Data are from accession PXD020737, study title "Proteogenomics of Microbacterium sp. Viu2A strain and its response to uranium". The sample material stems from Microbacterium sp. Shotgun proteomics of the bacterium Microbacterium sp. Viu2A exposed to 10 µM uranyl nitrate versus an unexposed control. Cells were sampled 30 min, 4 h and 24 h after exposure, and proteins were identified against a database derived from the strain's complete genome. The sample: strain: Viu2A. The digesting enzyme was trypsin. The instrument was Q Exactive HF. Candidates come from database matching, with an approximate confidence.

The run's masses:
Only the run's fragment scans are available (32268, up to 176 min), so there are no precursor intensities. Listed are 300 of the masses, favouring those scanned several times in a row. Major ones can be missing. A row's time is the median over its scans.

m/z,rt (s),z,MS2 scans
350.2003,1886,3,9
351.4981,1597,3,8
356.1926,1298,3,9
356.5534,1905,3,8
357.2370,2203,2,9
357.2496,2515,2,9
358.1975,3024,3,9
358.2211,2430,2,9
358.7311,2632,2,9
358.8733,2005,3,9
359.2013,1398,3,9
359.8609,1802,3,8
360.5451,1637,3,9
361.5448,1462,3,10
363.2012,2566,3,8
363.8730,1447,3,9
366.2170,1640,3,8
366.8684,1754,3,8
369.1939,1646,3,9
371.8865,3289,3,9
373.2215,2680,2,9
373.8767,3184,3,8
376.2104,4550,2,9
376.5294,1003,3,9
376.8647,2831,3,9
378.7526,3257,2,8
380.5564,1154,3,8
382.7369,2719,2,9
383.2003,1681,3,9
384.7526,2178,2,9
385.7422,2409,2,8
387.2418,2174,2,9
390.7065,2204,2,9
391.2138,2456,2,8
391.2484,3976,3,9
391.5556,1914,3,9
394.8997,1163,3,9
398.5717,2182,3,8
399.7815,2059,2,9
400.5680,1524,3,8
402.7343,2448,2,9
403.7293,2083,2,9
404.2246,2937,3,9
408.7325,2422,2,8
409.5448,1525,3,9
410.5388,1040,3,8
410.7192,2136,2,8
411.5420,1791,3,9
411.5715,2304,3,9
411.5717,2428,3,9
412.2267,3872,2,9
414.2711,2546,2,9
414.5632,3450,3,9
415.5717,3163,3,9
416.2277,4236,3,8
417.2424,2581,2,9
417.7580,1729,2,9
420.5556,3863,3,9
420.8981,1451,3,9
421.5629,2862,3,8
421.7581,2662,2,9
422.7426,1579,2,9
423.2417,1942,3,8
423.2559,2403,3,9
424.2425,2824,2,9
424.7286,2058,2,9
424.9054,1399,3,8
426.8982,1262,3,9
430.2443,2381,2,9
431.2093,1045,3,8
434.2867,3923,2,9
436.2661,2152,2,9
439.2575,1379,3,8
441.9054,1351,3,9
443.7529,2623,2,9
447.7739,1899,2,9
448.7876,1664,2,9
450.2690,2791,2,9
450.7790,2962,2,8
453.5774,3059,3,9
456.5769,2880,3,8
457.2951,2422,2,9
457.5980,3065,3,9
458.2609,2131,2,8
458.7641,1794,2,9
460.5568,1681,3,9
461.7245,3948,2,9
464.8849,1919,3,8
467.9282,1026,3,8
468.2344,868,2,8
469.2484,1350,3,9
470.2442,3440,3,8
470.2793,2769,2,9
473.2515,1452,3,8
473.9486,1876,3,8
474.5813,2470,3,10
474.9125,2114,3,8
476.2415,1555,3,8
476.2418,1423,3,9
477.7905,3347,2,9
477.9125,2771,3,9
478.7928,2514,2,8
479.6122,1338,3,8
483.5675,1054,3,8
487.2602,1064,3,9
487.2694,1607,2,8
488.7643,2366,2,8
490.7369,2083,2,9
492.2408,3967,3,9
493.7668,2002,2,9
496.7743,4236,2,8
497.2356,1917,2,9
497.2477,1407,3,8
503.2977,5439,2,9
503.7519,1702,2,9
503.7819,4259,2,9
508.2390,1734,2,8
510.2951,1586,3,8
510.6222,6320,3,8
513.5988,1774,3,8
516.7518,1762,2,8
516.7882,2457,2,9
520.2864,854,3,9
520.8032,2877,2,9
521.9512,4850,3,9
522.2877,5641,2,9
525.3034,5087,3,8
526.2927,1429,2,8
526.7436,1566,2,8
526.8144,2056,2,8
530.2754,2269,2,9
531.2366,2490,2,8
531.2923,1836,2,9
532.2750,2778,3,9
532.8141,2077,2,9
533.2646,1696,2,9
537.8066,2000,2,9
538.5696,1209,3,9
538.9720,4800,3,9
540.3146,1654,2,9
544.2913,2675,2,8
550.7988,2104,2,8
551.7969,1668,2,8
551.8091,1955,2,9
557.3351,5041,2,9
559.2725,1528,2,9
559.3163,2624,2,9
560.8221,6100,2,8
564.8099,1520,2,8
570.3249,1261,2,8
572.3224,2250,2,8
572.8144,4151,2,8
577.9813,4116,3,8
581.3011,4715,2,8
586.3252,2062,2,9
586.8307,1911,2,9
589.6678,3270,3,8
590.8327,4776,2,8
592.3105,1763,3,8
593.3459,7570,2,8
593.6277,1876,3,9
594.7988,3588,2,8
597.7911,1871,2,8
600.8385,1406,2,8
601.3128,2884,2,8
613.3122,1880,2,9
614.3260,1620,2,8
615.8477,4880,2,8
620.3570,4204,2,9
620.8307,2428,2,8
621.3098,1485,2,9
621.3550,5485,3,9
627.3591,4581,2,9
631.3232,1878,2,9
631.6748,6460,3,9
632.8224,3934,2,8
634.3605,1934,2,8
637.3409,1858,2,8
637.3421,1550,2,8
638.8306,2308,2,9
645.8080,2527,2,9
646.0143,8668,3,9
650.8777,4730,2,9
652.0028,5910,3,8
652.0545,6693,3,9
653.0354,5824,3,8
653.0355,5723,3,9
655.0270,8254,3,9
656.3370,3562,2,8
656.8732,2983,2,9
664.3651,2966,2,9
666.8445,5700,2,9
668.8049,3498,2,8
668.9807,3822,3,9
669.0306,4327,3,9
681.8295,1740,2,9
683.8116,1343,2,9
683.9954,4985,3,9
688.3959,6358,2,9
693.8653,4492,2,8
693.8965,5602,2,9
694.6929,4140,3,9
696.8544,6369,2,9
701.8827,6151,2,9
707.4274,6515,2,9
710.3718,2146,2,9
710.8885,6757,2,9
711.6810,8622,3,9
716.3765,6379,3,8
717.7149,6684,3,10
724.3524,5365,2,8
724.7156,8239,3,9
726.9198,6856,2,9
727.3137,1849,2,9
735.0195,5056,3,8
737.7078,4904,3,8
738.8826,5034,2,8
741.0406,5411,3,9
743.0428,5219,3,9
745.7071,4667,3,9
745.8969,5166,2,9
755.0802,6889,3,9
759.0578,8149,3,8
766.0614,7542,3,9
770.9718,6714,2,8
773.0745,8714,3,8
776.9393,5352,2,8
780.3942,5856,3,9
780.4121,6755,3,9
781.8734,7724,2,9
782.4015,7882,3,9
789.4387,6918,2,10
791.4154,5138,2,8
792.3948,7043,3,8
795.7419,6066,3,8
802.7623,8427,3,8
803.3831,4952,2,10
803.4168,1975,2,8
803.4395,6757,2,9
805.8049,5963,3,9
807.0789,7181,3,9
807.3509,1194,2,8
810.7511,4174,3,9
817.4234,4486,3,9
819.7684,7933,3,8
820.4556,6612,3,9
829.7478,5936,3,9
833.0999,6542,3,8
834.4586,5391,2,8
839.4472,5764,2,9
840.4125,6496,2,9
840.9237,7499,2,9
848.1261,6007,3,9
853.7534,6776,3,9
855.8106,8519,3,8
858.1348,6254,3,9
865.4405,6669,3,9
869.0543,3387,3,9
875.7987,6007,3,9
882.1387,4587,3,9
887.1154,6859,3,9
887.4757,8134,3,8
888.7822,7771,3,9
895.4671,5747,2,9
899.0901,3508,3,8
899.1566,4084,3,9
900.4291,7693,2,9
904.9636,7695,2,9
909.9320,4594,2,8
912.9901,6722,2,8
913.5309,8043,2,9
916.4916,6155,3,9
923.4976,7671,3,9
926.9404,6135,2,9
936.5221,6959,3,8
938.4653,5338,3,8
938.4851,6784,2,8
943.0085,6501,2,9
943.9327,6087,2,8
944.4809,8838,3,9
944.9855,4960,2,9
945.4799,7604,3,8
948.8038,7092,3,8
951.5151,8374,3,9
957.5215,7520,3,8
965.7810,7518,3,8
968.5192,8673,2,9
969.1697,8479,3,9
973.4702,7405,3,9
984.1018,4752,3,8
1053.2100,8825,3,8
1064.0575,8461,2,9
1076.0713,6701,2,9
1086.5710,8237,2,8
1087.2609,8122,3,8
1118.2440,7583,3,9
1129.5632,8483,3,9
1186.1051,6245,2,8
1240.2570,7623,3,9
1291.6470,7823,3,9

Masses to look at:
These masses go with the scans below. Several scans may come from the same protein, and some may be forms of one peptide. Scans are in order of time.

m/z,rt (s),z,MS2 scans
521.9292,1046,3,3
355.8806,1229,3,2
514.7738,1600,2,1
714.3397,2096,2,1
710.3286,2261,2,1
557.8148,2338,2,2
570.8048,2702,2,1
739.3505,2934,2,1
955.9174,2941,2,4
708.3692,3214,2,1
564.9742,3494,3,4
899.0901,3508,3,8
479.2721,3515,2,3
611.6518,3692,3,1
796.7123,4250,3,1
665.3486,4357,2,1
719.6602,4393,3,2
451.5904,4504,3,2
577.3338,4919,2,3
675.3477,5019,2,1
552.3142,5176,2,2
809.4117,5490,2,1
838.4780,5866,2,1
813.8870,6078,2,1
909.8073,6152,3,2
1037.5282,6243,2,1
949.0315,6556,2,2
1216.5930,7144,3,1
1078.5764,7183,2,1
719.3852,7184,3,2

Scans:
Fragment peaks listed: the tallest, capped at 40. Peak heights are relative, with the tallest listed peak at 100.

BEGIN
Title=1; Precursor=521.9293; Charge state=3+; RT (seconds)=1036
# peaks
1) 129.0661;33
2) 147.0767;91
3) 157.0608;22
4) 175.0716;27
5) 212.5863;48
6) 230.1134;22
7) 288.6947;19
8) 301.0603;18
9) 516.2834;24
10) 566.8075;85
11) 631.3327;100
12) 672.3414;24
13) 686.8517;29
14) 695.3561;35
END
Annotation:
516.2834: y9²⁺
566.8075: y10²⁺ +T
631.3327: y11²⁺ +E
695.3561: y12²⁺ +Q
175.0716: b2 +SS
672.3414: y6-NH3
686.8517: y12-NH3²⁺
157.0608: b2-H2O
147.0767: a2
230.1134: int(TQ)
Proposed sequence: SSQETTQIAETGRR
Certainty: 90%
From: MoxR family ATPase (PWF71_06700, A0AAJ6AR22, Microbacterium maritypicum)

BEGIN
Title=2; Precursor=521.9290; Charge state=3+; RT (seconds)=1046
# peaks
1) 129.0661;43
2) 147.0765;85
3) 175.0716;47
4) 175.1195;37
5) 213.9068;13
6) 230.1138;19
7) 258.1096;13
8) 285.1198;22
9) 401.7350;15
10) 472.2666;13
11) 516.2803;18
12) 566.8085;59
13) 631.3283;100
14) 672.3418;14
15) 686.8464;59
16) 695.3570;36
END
The same precursor as scan 1 and at about the same time. Recurring here: that scan's b2, y9²⁺, y10²⁺, y11²⁺ and y12²⁺.
Annotation:
175.1195: y1 +R
401.7350: y7²⁺
516.2803: y9²⁺ +TQ
566.8085: y10²⁺ +T
631.3283: y11²⁺ +E
695.3570: y12²⁺ +Q
175.0716: b2 +SS
472.2666: y4-NH3
672.3418: y6-NH3
686.8464: y12-NH3²⁺
285.1198: b3-H2O
147.0765: a2
230.1138: int(TQ)
258.1096: int(QE)
Proposed sequence: SSQETTQIAETGRR
Certainty: 90%
From: MoxR family ATPase (PWF71_06700, A0AAJ6AR22, Microbacterium maritypicum)

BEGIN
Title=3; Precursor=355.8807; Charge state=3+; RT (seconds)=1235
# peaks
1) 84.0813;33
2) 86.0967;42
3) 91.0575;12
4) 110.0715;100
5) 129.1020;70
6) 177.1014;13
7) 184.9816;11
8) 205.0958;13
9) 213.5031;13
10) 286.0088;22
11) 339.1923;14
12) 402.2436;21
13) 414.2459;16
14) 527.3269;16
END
Annotation:
402.2436: y3 +QVR
414.2459: b4
527.3269: b5 +L
86.0967: Imm-L/I
110.0715: Imm-H
Proposed sequence: RLSGLHQVR
Certainty: 90%
From: 3'-5' exonuclease (MLI01_19570, A0A4Y4B8M2, Microbacterium maritypicum)

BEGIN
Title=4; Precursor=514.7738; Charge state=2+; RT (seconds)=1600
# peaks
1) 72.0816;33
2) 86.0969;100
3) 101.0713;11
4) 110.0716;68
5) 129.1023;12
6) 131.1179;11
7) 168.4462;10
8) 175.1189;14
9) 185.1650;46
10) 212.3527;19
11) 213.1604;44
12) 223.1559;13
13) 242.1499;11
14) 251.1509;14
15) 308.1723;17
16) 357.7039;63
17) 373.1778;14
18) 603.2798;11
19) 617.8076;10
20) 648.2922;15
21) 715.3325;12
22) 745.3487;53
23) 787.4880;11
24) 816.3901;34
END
Annotation:
175.1189: y1 +R
648.2922: y6
745.3487: y7 +P
373.1778: y7²⁺
816.3901: y8 +A
213.1604: b2 +IV
185.1650: a2
72.0816: Imm-V
86.0969: Imm-L/I
Proposed sequence: IVAPGEDATR
Certainty: 90%
From: PRD domain-containing protein (PWF71_05605, A0AAJ5VDD0, Microbacterium maritypicum)

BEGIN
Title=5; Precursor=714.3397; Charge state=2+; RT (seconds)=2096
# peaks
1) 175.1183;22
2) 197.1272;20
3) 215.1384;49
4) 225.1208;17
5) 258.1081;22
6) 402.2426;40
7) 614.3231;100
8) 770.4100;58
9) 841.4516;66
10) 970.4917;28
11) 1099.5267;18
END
Annotation:
175.1183: y1 +R
402.2426: y4 +GAV
614.3231: y6 +PD
770.4100: y8 +GV
841.4516: y9 +A
970.4917: y10 +E
1099.5267: y11 +E
197.1272: int(VP)
258.1081: int(QE)
Proposed sequence: EAQEEAGVPDGAVR
Certainty: 99%
From: NUDIX hydrolase (F6W70_10670, A0AAD3X5I5, Microbacterium maritypicum)

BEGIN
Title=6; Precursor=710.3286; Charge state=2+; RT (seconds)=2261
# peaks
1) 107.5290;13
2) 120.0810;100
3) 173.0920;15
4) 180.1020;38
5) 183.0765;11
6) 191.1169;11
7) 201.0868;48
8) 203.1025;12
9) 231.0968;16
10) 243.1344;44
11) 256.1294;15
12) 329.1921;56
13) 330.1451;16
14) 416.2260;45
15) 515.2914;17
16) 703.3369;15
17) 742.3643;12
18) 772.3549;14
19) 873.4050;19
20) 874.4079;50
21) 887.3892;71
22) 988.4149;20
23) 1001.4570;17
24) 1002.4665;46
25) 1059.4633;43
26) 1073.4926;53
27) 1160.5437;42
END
Annotation:
329.1921: y3 +PGR
416.2260: y4 +S
515.2914: y5 +V
873.4050: y8 +DQD
1001.4570: y9 +Q
201.0868: b2 +EA
183.0765: b2-H2O
330.1451: b3-H2O
173.0920: a2
120.0810: Imm-F
Proposed sequence: EAFAQDQDVSPGR
Certainty: 99%
From: 3'-5' exonuclease (MLI01_19570, A0A4Y4B8M2, Microbacterium maritypicum)

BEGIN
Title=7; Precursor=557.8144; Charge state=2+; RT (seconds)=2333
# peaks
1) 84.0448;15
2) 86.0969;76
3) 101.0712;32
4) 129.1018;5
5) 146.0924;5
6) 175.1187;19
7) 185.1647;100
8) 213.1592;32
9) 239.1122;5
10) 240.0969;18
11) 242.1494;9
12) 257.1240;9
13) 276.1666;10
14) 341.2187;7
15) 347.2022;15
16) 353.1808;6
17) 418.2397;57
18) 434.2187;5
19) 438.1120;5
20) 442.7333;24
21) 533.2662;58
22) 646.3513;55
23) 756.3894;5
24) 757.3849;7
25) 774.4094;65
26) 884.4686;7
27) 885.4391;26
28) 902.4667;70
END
Annotation:
175.1187: y1 +R
276.1666: y2 +T
347.2022: y3 +A
418.2397: y4 +A
533.2662: y5 +D
646.3513: y6 +L
774.4094: y7 +Q
902.4667: y8 +Q
213.1592: b2 +VI
341.2187: b3 +Q
757.3849: y7-NH3
885.4391: y8-NH3
442.7333: y8-H2O²⁺
185.1647: a2
242.1494: int(IQ)
257.1240: int(QQ)
84.0448: Imm-Q-NH3
86.0969: Imm-L/I
101.0712: Imm-Q
Proposed sequence: VIQQLDAATR
Certainty: 99%
From: Oxidoreductase/dehydrogenase (MLI01_14400, A0A4Y4B402, Microbacterium maritypicum)

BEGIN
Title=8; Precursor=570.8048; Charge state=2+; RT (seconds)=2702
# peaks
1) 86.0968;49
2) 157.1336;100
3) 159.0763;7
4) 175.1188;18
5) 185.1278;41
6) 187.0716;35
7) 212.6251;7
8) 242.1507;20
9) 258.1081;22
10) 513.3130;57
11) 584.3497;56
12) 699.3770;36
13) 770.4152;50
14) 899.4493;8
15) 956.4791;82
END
Annotation:
175.1188: y1 +R
513.3130: y5
584.3497: y6 +A
699.3770: y7 +D
770.4152: y8 +A
899.4493: y9 +E
956.4791: y10 +G
185.1278: b2 +AL
242.1507: b3 +G
157.1336: a2
159.0763: int(GE-CO)
187.0716: int(GE)
258.1081: int(GEA)
86.0968: Imm-L/I
Proposed sequence: ALGEADAPGALR
Certainty: 99%
From: Alpha-1,4-glucan:maltose-1-phosphate maltosyltransferase (glgE, A0A4Y4B2D8, Microbacterium maritypicum)

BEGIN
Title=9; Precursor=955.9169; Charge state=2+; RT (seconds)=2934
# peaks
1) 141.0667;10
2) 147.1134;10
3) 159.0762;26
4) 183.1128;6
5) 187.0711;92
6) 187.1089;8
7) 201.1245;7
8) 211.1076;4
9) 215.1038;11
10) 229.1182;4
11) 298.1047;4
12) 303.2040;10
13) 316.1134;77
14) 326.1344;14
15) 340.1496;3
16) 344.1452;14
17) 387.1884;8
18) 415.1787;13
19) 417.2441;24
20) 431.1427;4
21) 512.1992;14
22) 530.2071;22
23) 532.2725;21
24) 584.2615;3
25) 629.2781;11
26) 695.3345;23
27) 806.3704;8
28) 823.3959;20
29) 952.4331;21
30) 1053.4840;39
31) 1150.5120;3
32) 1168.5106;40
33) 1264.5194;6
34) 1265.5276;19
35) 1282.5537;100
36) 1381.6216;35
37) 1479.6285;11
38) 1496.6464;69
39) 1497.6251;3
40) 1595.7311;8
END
Annotation:
147.1134: y1 +K
303.2040: y3 +GV
417.2441: y4 +N
532.2725: y5 +D
695.3345: y6 +Y
823.3959: y7 +Q
952.4331: y8 +E
1053.4840: y9 +T
1168.5106: y10 +D
1282.5537: y11 +N
1381.6216: y12 +V
1496.6464: y13 +D
1595.7311: y14 +V
187.0711: b2 +GE
316.1134: b3 +E
415.1787: b4 +V
530.2071: b5 +D
629.2781: b6 +V
806.3704: y7-NH3
1150.5120: y10-H2O
1265.5276: y11-NH3
1479.6285: y13-NH3
298.1047: b3-H2O
512.1992: b5-H2O
159.0762: a2
387.1884: a4
187.1089: int(VD-CO)
201.1245: int(EV-CO)
211.1076: int(EV-H2O)
215.1038: int(VD)
229.1182: int(EV)
326.1344: int(EVD-H2O)
344.1452: int(EVD)
Proposed sequence: GEEVDVNDTEQYDNGVK
Certainty: 99%
From: Sugar ABC transporter substrate-binding protein (xylF, A0A4Y4BA09, Microbacterium maritypicum)

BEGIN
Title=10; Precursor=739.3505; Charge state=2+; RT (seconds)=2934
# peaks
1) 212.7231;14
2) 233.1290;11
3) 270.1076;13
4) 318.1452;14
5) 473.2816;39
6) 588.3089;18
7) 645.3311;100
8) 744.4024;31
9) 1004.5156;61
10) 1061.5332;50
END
Annotation:
473.2816: y5
588.3089: y6 +N(deam)
645.3311: y7 +G
744.4024: y8 +V
1004.5156: y10 +PY
1061.5332: y11 +G
270.1076: b3-H2O
318.1452: int(GPY)
Proposed sequence: EGTEGPYVGN(deam)GGAIR
Certainty: 90%
From: 3-isopropylmalate dehydrogenase (leuB, A0AAD4A025, Microbacterium maritypicum)

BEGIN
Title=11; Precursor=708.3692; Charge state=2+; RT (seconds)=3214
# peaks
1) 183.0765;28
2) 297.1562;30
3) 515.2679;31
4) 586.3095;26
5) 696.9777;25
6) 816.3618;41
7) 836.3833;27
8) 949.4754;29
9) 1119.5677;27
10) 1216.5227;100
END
Annotation:
836.3833: y8
949.4754: y9 +I
1119.5677: y11 +AV
297.1562: b4
Proposed sequence: APGAAVIESGPAGYR
Certainty: 60%
From: PRD domain-containing protein (PWF71_05605, A0AAJ5VDD0, Microbacterium maritypicum), if the peptide is right

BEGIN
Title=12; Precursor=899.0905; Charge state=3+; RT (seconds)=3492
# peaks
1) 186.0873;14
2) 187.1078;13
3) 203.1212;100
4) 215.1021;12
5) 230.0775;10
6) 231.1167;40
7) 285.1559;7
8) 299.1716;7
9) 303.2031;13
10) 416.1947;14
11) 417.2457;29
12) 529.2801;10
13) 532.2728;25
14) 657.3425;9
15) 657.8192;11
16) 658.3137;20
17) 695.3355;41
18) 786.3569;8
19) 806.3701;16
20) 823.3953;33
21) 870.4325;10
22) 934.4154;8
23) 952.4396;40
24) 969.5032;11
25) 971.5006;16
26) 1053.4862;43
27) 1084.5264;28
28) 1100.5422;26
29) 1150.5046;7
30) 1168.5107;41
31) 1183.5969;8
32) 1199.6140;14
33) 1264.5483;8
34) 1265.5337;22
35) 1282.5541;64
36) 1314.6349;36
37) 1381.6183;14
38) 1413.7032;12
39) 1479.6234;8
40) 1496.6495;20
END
Against scan 9, the neutral mass is about 784.43 Da heavier. Shared peaks include that scan's y6, y7, y8, y9, y10, y11, y12 and y13. Moved by the same mass: that scan's b2 to 971.5006 (b9 here), b3 to 1100.5422 (b10 here), b4 to 1199.6140 (b11 here), b5 to 1314.6349 (b12 here), b6 to 1413.7032 (b13 here).
Annotation:
303.2031: y3 +GVK
417.2457: y4 +N
532.2728: y5 +D
695.3355: y6 +Y
823.3953: y7 +Q
952.4396: y8 +E
1053.4862: y9 +T
1168.5107: y10 +D
1282.5541: y11 +N
1381.6183: y12 +V
1496.6495: y13 +D
231.1167: b2 +MV
416.1947: b4 +GQ
529.2801: b5 +L
657.3425: b6 +Q
971.5006: b9 +KGE
1100.5422: b10 +E
1199.6140: b11 +V
1314.6349: b12 +D
657.8192: b12²⁺
1413.7032: b13 +V
806.3701: y7-NH3
1150.5046: y10-H2O
1264.5483: y11-H2O
1265.5337: y11-NH3
1479.6234: y13-NH3
203.1212: a2
186.0873: int(GQ)
187.1078: int(VD-CO)
215.1021: int(VD)
230.0775: int(ND)
285.1559: int(VGQ)
299.1716: int(GQL)
Proposed sequence: MVGQLQKGEEVDVNDTEQYDNGVK
Certainty: 99%
From: Sugar ABC transporter substrate-binding protein (xylF, A0A4Y4BA09, Microbacterium maritypicum)

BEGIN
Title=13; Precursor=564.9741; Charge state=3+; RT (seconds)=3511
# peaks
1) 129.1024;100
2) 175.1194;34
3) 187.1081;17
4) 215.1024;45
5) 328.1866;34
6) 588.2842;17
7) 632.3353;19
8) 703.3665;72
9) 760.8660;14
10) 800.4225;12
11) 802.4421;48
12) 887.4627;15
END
Annotation:
175.1194: y1 +R
588.2842: y4 +YSY
800.4225: y6 +LV
887.4627: y7 +S
802.4421: y13-H2O²⁺
Proposed sequence: AKEQVIHSLVYSYR
Certainty: 90%
From: Large ribosomal subunit protein bL20 (rplT, A0A4Y4B6B8, Microbacterium maritypicum)

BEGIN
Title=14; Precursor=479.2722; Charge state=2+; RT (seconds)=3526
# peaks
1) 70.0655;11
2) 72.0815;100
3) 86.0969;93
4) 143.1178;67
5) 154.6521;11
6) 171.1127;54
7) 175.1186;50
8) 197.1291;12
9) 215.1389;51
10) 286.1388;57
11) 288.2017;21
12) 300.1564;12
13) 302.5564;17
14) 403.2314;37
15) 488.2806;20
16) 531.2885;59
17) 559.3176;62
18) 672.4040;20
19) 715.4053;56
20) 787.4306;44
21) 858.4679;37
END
Annotation:
175.1186: y1 +R
288.2017: y2 +L
488.2806: y4 +AE
559.3176: y5 +A
672.4040: y6 +L
787.4306: y7 +D
858.4679: y8 +A
171.1127: b2 +VA
286.1388: b3 +D
143.1178: a2
300.1564: int(ADL)
72.0815: Imm-V
86.0969: Imm-L/I
Proposed sequence: VADLAAELR
Certainty: 99%
From: 2-amino-4-hydroxy-6-hydroxymethyldihydropteridine diphosphokinase (folK, A0AAJ5VCE6, Microbacterium maritypicum)

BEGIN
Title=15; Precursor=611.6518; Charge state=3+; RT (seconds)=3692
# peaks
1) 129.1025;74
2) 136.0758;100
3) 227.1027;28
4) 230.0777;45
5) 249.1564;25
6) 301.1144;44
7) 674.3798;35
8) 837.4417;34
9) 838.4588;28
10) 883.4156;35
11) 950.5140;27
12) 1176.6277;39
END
Annotation:
674.3798: y5
837.4417: y6 +Y
1176.6277: y9 +PEL
230.0777: b2 +DN
301.1144: b3 +A
883.4156: b8
129.1025: y1-H2O
227.1027: int(PE)
136.0758: Imm-Y
Proposed sequence: DNALKDPELYEELRK
Certainty: 90%
From: Rho termination factor N-terminal domain-containing protein (NMQ05_15330, A0ACD4B505, Microbacterium maritypicum)

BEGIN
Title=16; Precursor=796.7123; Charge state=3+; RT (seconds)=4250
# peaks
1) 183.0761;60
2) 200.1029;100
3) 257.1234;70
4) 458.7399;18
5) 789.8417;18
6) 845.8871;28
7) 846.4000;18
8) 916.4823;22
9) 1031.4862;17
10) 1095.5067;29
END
Annotation:
916.4823: y7
458.7399: y7²⁺
1031.4862: y8 +D
845.8871: y14²⁺
200.1029: b2 +AQ
257.1234: b3 +G
183.0761: b2-NH3
Proposed sequence: AQGIDNVISTDQDDWREQAAR
Certainty: 90%
From: Oxidoreductase/dehydrogenase (MLI01_14400, A0A4Y4B402, Microbacterium maritypicum)

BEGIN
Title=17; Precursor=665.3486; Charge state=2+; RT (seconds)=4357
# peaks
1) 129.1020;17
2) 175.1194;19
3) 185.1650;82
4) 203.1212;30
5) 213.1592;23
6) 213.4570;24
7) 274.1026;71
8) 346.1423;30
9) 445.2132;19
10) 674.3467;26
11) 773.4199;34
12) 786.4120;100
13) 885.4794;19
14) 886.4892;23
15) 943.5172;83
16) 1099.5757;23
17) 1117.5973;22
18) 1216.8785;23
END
Annotation:
175.1194: y1 +R
786.4120: y8
885.4794: y9 +V
1099.5757: y11 +DV
346.1423: b3 +MVD
445.2132: b4 +V
203.1212: a2
Proposed sequence: MVDVVPTGLDGAR
Certainty: 90%
From: Mechanosensitive ion channel (F6W70_07940, A0AAD4A017, Microbacterium maritypicum)

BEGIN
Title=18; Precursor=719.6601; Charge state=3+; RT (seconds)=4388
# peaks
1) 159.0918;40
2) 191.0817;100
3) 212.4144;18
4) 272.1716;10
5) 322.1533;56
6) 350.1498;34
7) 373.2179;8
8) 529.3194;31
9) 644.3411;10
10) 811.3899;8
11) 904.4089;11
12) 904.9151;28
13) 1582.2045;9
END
Annotation:
272.1716: y2 +PR
529.3194: y4 +TR
644.3411: y5 +D
811.3899: y15²⁺
904.4089: y17²⁺ +AD
350.1498: b2 +YW
322.1533: a2
159.0918: Imm-W
Proposed sequence: YWADNGTFLTGGDDDTRPR
Certainty: 90%
From: Leucine--tRNA ligase (leuS, A0A4Y4B777, Microbacterium maritypicum)

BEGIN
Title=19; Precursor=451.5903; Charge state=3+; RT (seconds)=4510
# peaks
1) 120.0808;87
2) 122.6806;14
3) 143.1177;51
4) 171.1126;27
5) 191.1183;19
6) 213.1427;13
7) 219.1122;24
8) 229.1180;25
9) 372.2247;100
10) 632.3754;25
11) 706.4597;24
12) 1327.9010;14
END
Annotation:
706.4597: y6
229.1180: b2 +LD
120.0808: Imm-F
Proposed sequence: LDAFAEPVHILK
Certainty: 60%
From: Alpha-1,4-glucan:maltose-1-phosphate maltosyltransferase (glgE, A0A4Y4B2D8, Microbacterium maritypicum), if the peptide is right

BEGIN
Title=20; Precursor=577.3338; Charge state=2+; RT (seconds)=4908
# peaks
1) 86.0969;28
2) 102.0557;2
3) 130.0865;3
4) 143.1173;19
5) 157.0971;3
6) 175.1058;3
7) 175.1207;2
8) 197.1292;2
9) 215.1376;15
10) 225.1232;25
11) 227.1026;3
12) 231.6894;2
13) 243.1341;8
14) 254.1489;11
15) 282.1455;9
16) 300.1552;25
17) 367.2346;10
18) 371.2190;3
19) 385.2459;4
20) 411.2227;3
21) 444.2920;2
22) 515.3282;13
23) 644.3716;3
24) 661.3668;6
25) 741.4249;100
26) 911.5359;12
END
Annotation:
175.1207: y1 +R
444.2920: y4 +IVG
515.3282: y5 +A
644.3716: y6 +E
741.4249: y7 +P
371.2190: y7²⁺
911.5359: y9 +GI
243.1341: b2 +EL
300.1552: b3 +G
225.1232: b2-H2O
282.1455: b3-H2O
102.0557: a1
215.1376: a2
157.0971: int(VG)
227.1026: int(PE)
411.2227: int(IPEA)
86.0969: Imm-L/I
Proposed sequence: ELGIPEAIVGR
Certainty: 70%
Also possible: ELGLPEAIVGR [25%]
Mass alone cannot separate the I and L versions.
From: Glutamine-hydrolyzing GMP synthase (guaA, A0ACD4B9A3, Microbacterium maritypicum)

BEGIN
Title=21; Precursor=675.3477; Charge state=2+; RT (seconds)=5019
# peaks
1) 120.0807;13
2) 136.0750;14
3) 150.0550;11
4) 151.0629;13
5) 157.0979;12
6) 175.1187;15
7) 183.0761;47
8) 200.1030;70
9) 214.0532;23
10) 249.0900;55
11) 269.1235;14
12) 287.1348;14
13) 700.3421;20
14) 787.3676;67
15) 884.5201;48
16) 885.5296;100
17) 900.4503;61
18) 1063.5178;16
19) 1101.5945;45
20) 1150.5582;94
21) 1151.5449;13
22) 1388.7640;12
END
Annotation: none made
Proposed sequence: unassigned

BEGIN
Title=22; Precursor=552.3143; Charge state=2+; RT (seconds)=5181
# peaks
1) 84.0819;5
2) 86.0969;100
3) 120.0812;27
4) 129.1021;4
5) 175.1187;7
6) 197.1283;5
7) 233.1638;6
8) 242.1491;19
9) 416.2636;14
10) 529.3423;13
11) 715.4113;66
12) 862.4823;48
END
Annotation:
175.1187: y1 +R
416.2636: y3 +IQ
529.3423: y4 +L
715.4113: y6 +GE
862.4823: y7 +F
242.1491: b3 +GAL
86.0969: Imm-L/I
120.0812: Imm-F
Proposed sequence: GALFGELIQR
Certainty: 99%
From: Oxidoreductase/dehydrogenase (MLI01_14400, A0A4Y4B402, Microbacterium maritypicum)

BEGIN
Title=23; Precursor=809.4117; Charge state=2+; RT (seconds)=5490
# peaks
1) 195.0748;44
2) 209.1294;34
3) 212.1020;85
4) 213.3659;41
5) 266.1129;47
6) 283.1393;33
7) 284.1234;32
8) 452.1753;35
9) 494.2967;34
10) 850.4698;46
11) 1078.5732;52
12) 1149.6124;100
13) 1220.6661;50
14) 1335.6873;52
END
Annotation:
494.2967: y4
850.4698: y7 +VQE
1078.5732: y9 +DL
1149.6124: y10 +A
1220.6661: y11 +A
1335.6873: y12 +D
212.1020: b2 +NP
283.1393: b3 +A
195.0748: b2-NH3
266.1129: b3-NH3
452.1753: b5-NH3
284.1234: int(PAD)
Proposed sequence: NPADAADLVQETFVK
Certainty: 99%
From: ECF RNA polymerase sigma factor SigR (sigR, A0A4Y4B8I7, Microbacterium maritypicum)

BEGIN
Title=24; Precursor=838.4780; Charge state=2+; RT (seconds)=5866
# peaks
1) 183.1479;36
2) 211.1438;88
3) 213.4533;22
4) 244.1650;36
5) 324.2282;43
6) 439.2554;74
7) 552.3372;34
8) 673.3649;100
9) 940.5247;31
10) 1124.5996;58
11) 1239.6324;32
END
Annotation:
244.1650: y2 +PK
673.3649: y7
940.5247: y10 +PAV
1124.5996: y12 +PS
1239.6324: y13 +D
211.1438: b2 +IP
324.2282: b3 +L
552.3372: b5 +LD
183.1479: a2
439.2554: int(PLLD)
Proposed sequence: IPLLDPSPAVPGGFAPK
Certainty: 90%
From: Alpha-1,4-glucan:maltose-1-phosphate maltosyltransferase (glgE, A0A4Y4B2D8, Microbacterium maritypicum)

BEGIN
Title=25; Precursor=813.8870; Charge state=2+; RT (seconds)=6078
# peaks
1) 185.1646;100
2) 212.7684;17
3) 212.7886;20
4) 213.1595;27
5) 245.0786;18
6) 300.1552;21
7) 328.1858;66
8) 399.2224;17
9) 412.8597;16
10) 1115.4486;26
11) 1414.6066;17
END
Annotation:
1414.6066: y12
213.1595: b2 +VL
328.1858: b3 +D
399.2224: b4 +A
185.1646: a2
300.1552: int(LDA)
Proposed sequence: VLDAIDTLHWEDEA
Certainty: 90%
From: Alpha-ketoacid dehydrogenase subunit beta (F6W70_14765, A0A4Y4B7J1, Microbacterium maritypicum)

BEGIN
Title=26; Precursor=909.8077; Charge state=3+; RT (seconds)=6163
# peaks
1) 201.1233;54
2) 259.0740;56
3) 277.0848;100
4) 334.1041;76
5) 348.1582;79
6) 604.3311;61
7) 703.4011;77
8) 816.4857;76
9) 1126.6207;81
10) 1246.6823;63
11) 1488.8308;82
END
Annotation:
604.3311: y5
703.4011: y6 +V
816.4857: y7 +L
1246.6823: y11
1488.8308: y13 +NK
201.1233: b2 +SI
348.1582: b3 +M(ox)
259.0740: int(M(ox)E-H2O)
277.0848: int(M(ox)E)
Proposed sequence: SIM(ox)EGIQYSTINKDTTLLVEQSIK
Certainty: 90%
From: Sugar ABC transporter substrate-binding protein (xylF, A0A4Y4BA09, Microbacterium maritypicum)

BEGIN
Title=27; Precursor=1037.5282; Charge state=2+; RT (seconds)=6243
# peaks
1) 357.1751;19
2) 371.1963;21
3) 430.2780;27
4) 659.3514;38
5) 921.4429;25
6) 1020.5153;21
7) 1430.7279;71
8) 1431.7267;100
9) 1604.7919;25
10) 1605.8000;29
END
Annotation:
430.2780: y4
659.3514: y7 +GGD
921.4429: y9 +FD
1020.5153: y10 +V
1430.7279: y14
1604.7919: y16 +SS
371.1963: b4
357.1751: int(AGEV)
1431.7267: y14 iso1
1605.8000: y16 iso1
Proposed sequence: IAGEVSSPVDVVFDGGDAALR
Certainty: 90%
From: Leucine--tRNA ligase (leuS, A0A4Y4B777, Microbacterium maritypicum)

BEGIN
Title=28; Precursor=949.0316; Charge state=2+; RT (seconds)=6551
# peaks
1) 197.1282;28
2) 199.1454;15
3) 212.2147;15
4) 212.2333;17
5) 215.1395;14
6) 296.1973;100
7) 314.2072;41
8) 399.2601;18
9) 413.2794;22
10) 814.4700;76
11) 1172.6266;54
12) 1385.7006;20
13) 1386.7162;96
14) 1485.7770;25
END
Annotation:
814.4700: y7
1385.7006: y12
215.1395: b2 +IT
314.2072: b3 +V
413.2794: b4 +V
197.1282: b2-H2O
296.1973: b3-H2O
199.1454: int(VV)
399.2601: int(TVVV)
Proposed sequence: ITVVVDVDELPLEQVTK
Certainty: 90%
From: Acetolactate synthase small subunit (ilvN, A0ACD4B1K7, Microbacterium maritypicum)

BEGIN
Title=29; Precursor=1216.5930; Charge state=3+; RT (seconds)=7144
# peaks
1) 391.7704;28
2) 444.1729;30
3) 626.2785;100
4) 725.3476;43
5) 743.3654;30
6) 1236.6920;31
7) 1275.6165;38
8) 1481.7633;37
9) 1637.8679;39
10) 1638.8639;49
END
Annotation:
1236.6920: y11
1481.7633: y14 +GST
1637.8679: y16 +GV
444.1729: b5
743.3654: b8 +VTV
626.2785: b7-H2O
725.3476: b8-H2O
1638.8639: y16 iso1
Proposed sequence: DAGAEVTVIGADPDGWNINDGVGSTHLDNLAEAVVR
Certainty: 60%
From: Phosphoglucosamine mutase (glmM, A0ACD4B8E3, Microbacterium maritypicum), if the peptide is right

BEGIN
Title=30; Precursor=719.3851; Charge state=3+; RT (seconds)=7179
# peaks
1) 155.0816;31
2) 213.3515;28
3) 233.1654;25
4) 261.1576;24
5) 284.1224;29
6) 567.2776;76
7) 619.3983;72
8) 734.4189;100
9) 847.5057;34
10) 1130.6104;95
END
Annotation:
619.3983: y5
734.4189: y6 +D
847.5057: y7 +I
1130.6104: y10 +PGE
261.1576: b2 +LF
233.1654: a2
155.0816: int(PG)
284.1224: int(PGE)
567.2776: int(PGPLSD)
Proposed sequence: LFAGAPGPLSDPGEIDFVVVR
Certainty: 90%
From: 3-isopropylmalate dehydrogenase (leuB, A0AAD4A025, Microbacterium maritypicum)

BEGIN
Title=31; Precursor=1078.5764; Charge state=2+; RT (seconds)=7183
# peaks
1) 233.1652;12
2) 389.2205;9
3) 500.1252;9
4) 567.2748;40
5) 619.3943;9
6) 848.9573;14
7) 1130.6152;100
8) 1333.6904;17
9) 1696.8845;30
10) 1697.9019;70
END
Annotation:
619.3943: y5
1130.6152: y10
1696.8845: y16
848.9573: y16²⁺
389.2205: b4
233.1652: a2
567.2748: int(PGPLSD)
Proposed sequence: LFAGAPGPLSDPGEIDFVVVR
Certainty: 60%
From: 3-isopropylmalate dehydrogenase (leuB, A0AAD4A025, Microbacterium maritypicum), if the peptide is right

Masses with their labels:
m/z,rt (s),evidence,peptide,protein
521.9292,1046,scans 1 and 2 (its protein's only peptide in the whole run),SSQETTQIAETGRR,MoxR family ATPase (A0AAJ6AR22) (rests on one peptide)
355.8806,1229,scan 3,RLSGLHQVR,3'-5' exonuclease (A0A4Y4B8M2)
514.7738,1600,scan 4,IVAPGEDATR,PRD domain-containing protein (A0AAJ5VDD0)
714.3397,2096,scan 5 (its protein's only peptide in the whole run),EAQEEAGVPDGAVR,NUDIX hydrolase (A0AAD3X5I5) (rests on one peptide)
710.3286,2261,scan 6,EAFAQDQDVSPGR,3'-5' exonuclease (A0A4Y4B8M2)
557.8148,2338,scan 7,VIQQLDAATR,Oxidoreductase/dehydrogenase (A0A4Y4B402)
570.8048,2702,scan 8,ALGEADAPGALR,glgE
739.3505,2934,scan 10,EGTEGPYVGN(deam)GGAIR,leuB
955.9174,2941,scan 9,GEEVDVNDTEQYDNGVK,xylF
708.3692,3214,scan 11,APGAAVIESGPAGYR (uncertain),"PRD domain-containing protein (A0AAJ5VDD0), if the peptide is right"
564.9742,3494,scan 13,AKEQVIHSLVYSYR,rplT
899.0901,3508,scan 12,MVGQLQKGEEVDVNDTEQYDNGVK,xylF
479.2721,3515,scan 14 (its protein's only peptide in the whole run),VADLAAELR,folK (rests on one peptide)
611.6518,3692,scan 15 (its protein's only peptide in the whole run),DNALKDPELYEELRK,Rho termination factor N-terminal domain-containing protein (A0ACD4B505) (rests on one peptide)
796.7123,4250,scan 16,AQGIDNVISTDQDDWREQAAR,Oxidoreductase/dehydrogenase (A0A4Y4B402)
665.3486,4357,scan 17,MVDVVPTGLDGAR,Mechanosensitive ion channel (A0AAD4A017)
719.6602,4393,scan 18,YWADNGTFLTGGDDDTRPR,leuS
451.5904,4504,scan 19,LDAFAEPVHILK (uncertain),"glgE, if the peptide is right"
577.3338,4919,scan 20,ELGIPEAIVGR (I or L uncertain),guaA
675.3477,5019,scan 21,unlabelled,-
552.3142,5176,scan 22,GALFGELIQR,Oxidoreductase/dehydrogenase (A0A4Y4B402)
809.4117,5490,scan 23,NPADAADLVQETFVK,sigR
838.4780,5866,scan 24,IPLLDPSPAVPGGFAPK,glgE
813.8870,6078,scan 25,VLDAIDTLHWEDEA,Alpha-ketoacid dehydrogenase subunit beta (A0A4Y4B7J1)
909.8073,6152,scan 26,SIM(ox)EGIQYSTINKDTTLLVEQSIK,xylF
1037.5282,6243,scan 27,IAGEVSSPVDVVFDGGDAALR,leuS
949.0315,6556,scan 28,ITVVVDVDELPLEQVTK,ilvN
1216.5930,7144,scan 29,DAGAEVTVIGADPDGWNINDGVGSTHLDNLAEAVVR (uncertain),"glmM, if the peptide is right"
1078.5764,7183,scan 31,LFAGAPGPLSDPGEIDFVVVR (uncertain),"leuB, if the peptide is right"
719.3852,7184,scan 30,LFAGAPGPLSDPGEIDFVVVR,leuB

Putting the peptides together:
- Scans 3 and 6: 2 peptides of 3'-5' exonuclease (MLI01_19570, A0A4Y4B8M2, Microbacterium maritypicum). These scans cover residues 200-208 and 224-236 of its 397 residues.
- Scans 7, 16 and 22: 3 peptides of Oxidoreductase/dehydrogenase (MLI01_14400, A0A4Y4B402, Microbacterium maritypicum). These scans cover residues 182-202 and 267-286 of its 325 residues.
- Scans 8 and 24: 2 peptides of Alpha-1,4-glucan:maltose-1-phosphate maltosyltransferase (glgE, A0A4Y4B2D8, Microbacterium maritypicum). These scans cover residues 45-56 and 60-76 of its 713 residues. Scan 19 may belong here too.
- Scans 9, 12 and 26: 3 peptides of Sugar ABC transporter substrate-binding protein (xylF, A0A4Y4BA09, Microbacterium maritypicum). These scans cover residues 289-336 of its 371 residues.
- Scans 10 and 30: 2 peptides of 3-isopropylmalate dehydrogenase (leuB, A0AAD4A025, Microbacterium maritypicum). These scans cover residues 113-148 of its 347 residues. Scan 31 may belong here too.
- Scans 18 and 27: 2 peptides of Leucine--tRNA ligase (leuS, A0A4Y4B777, Microbacterium maritypicum). These scans cover residues 32-50 and 684-704 of its 863 residues.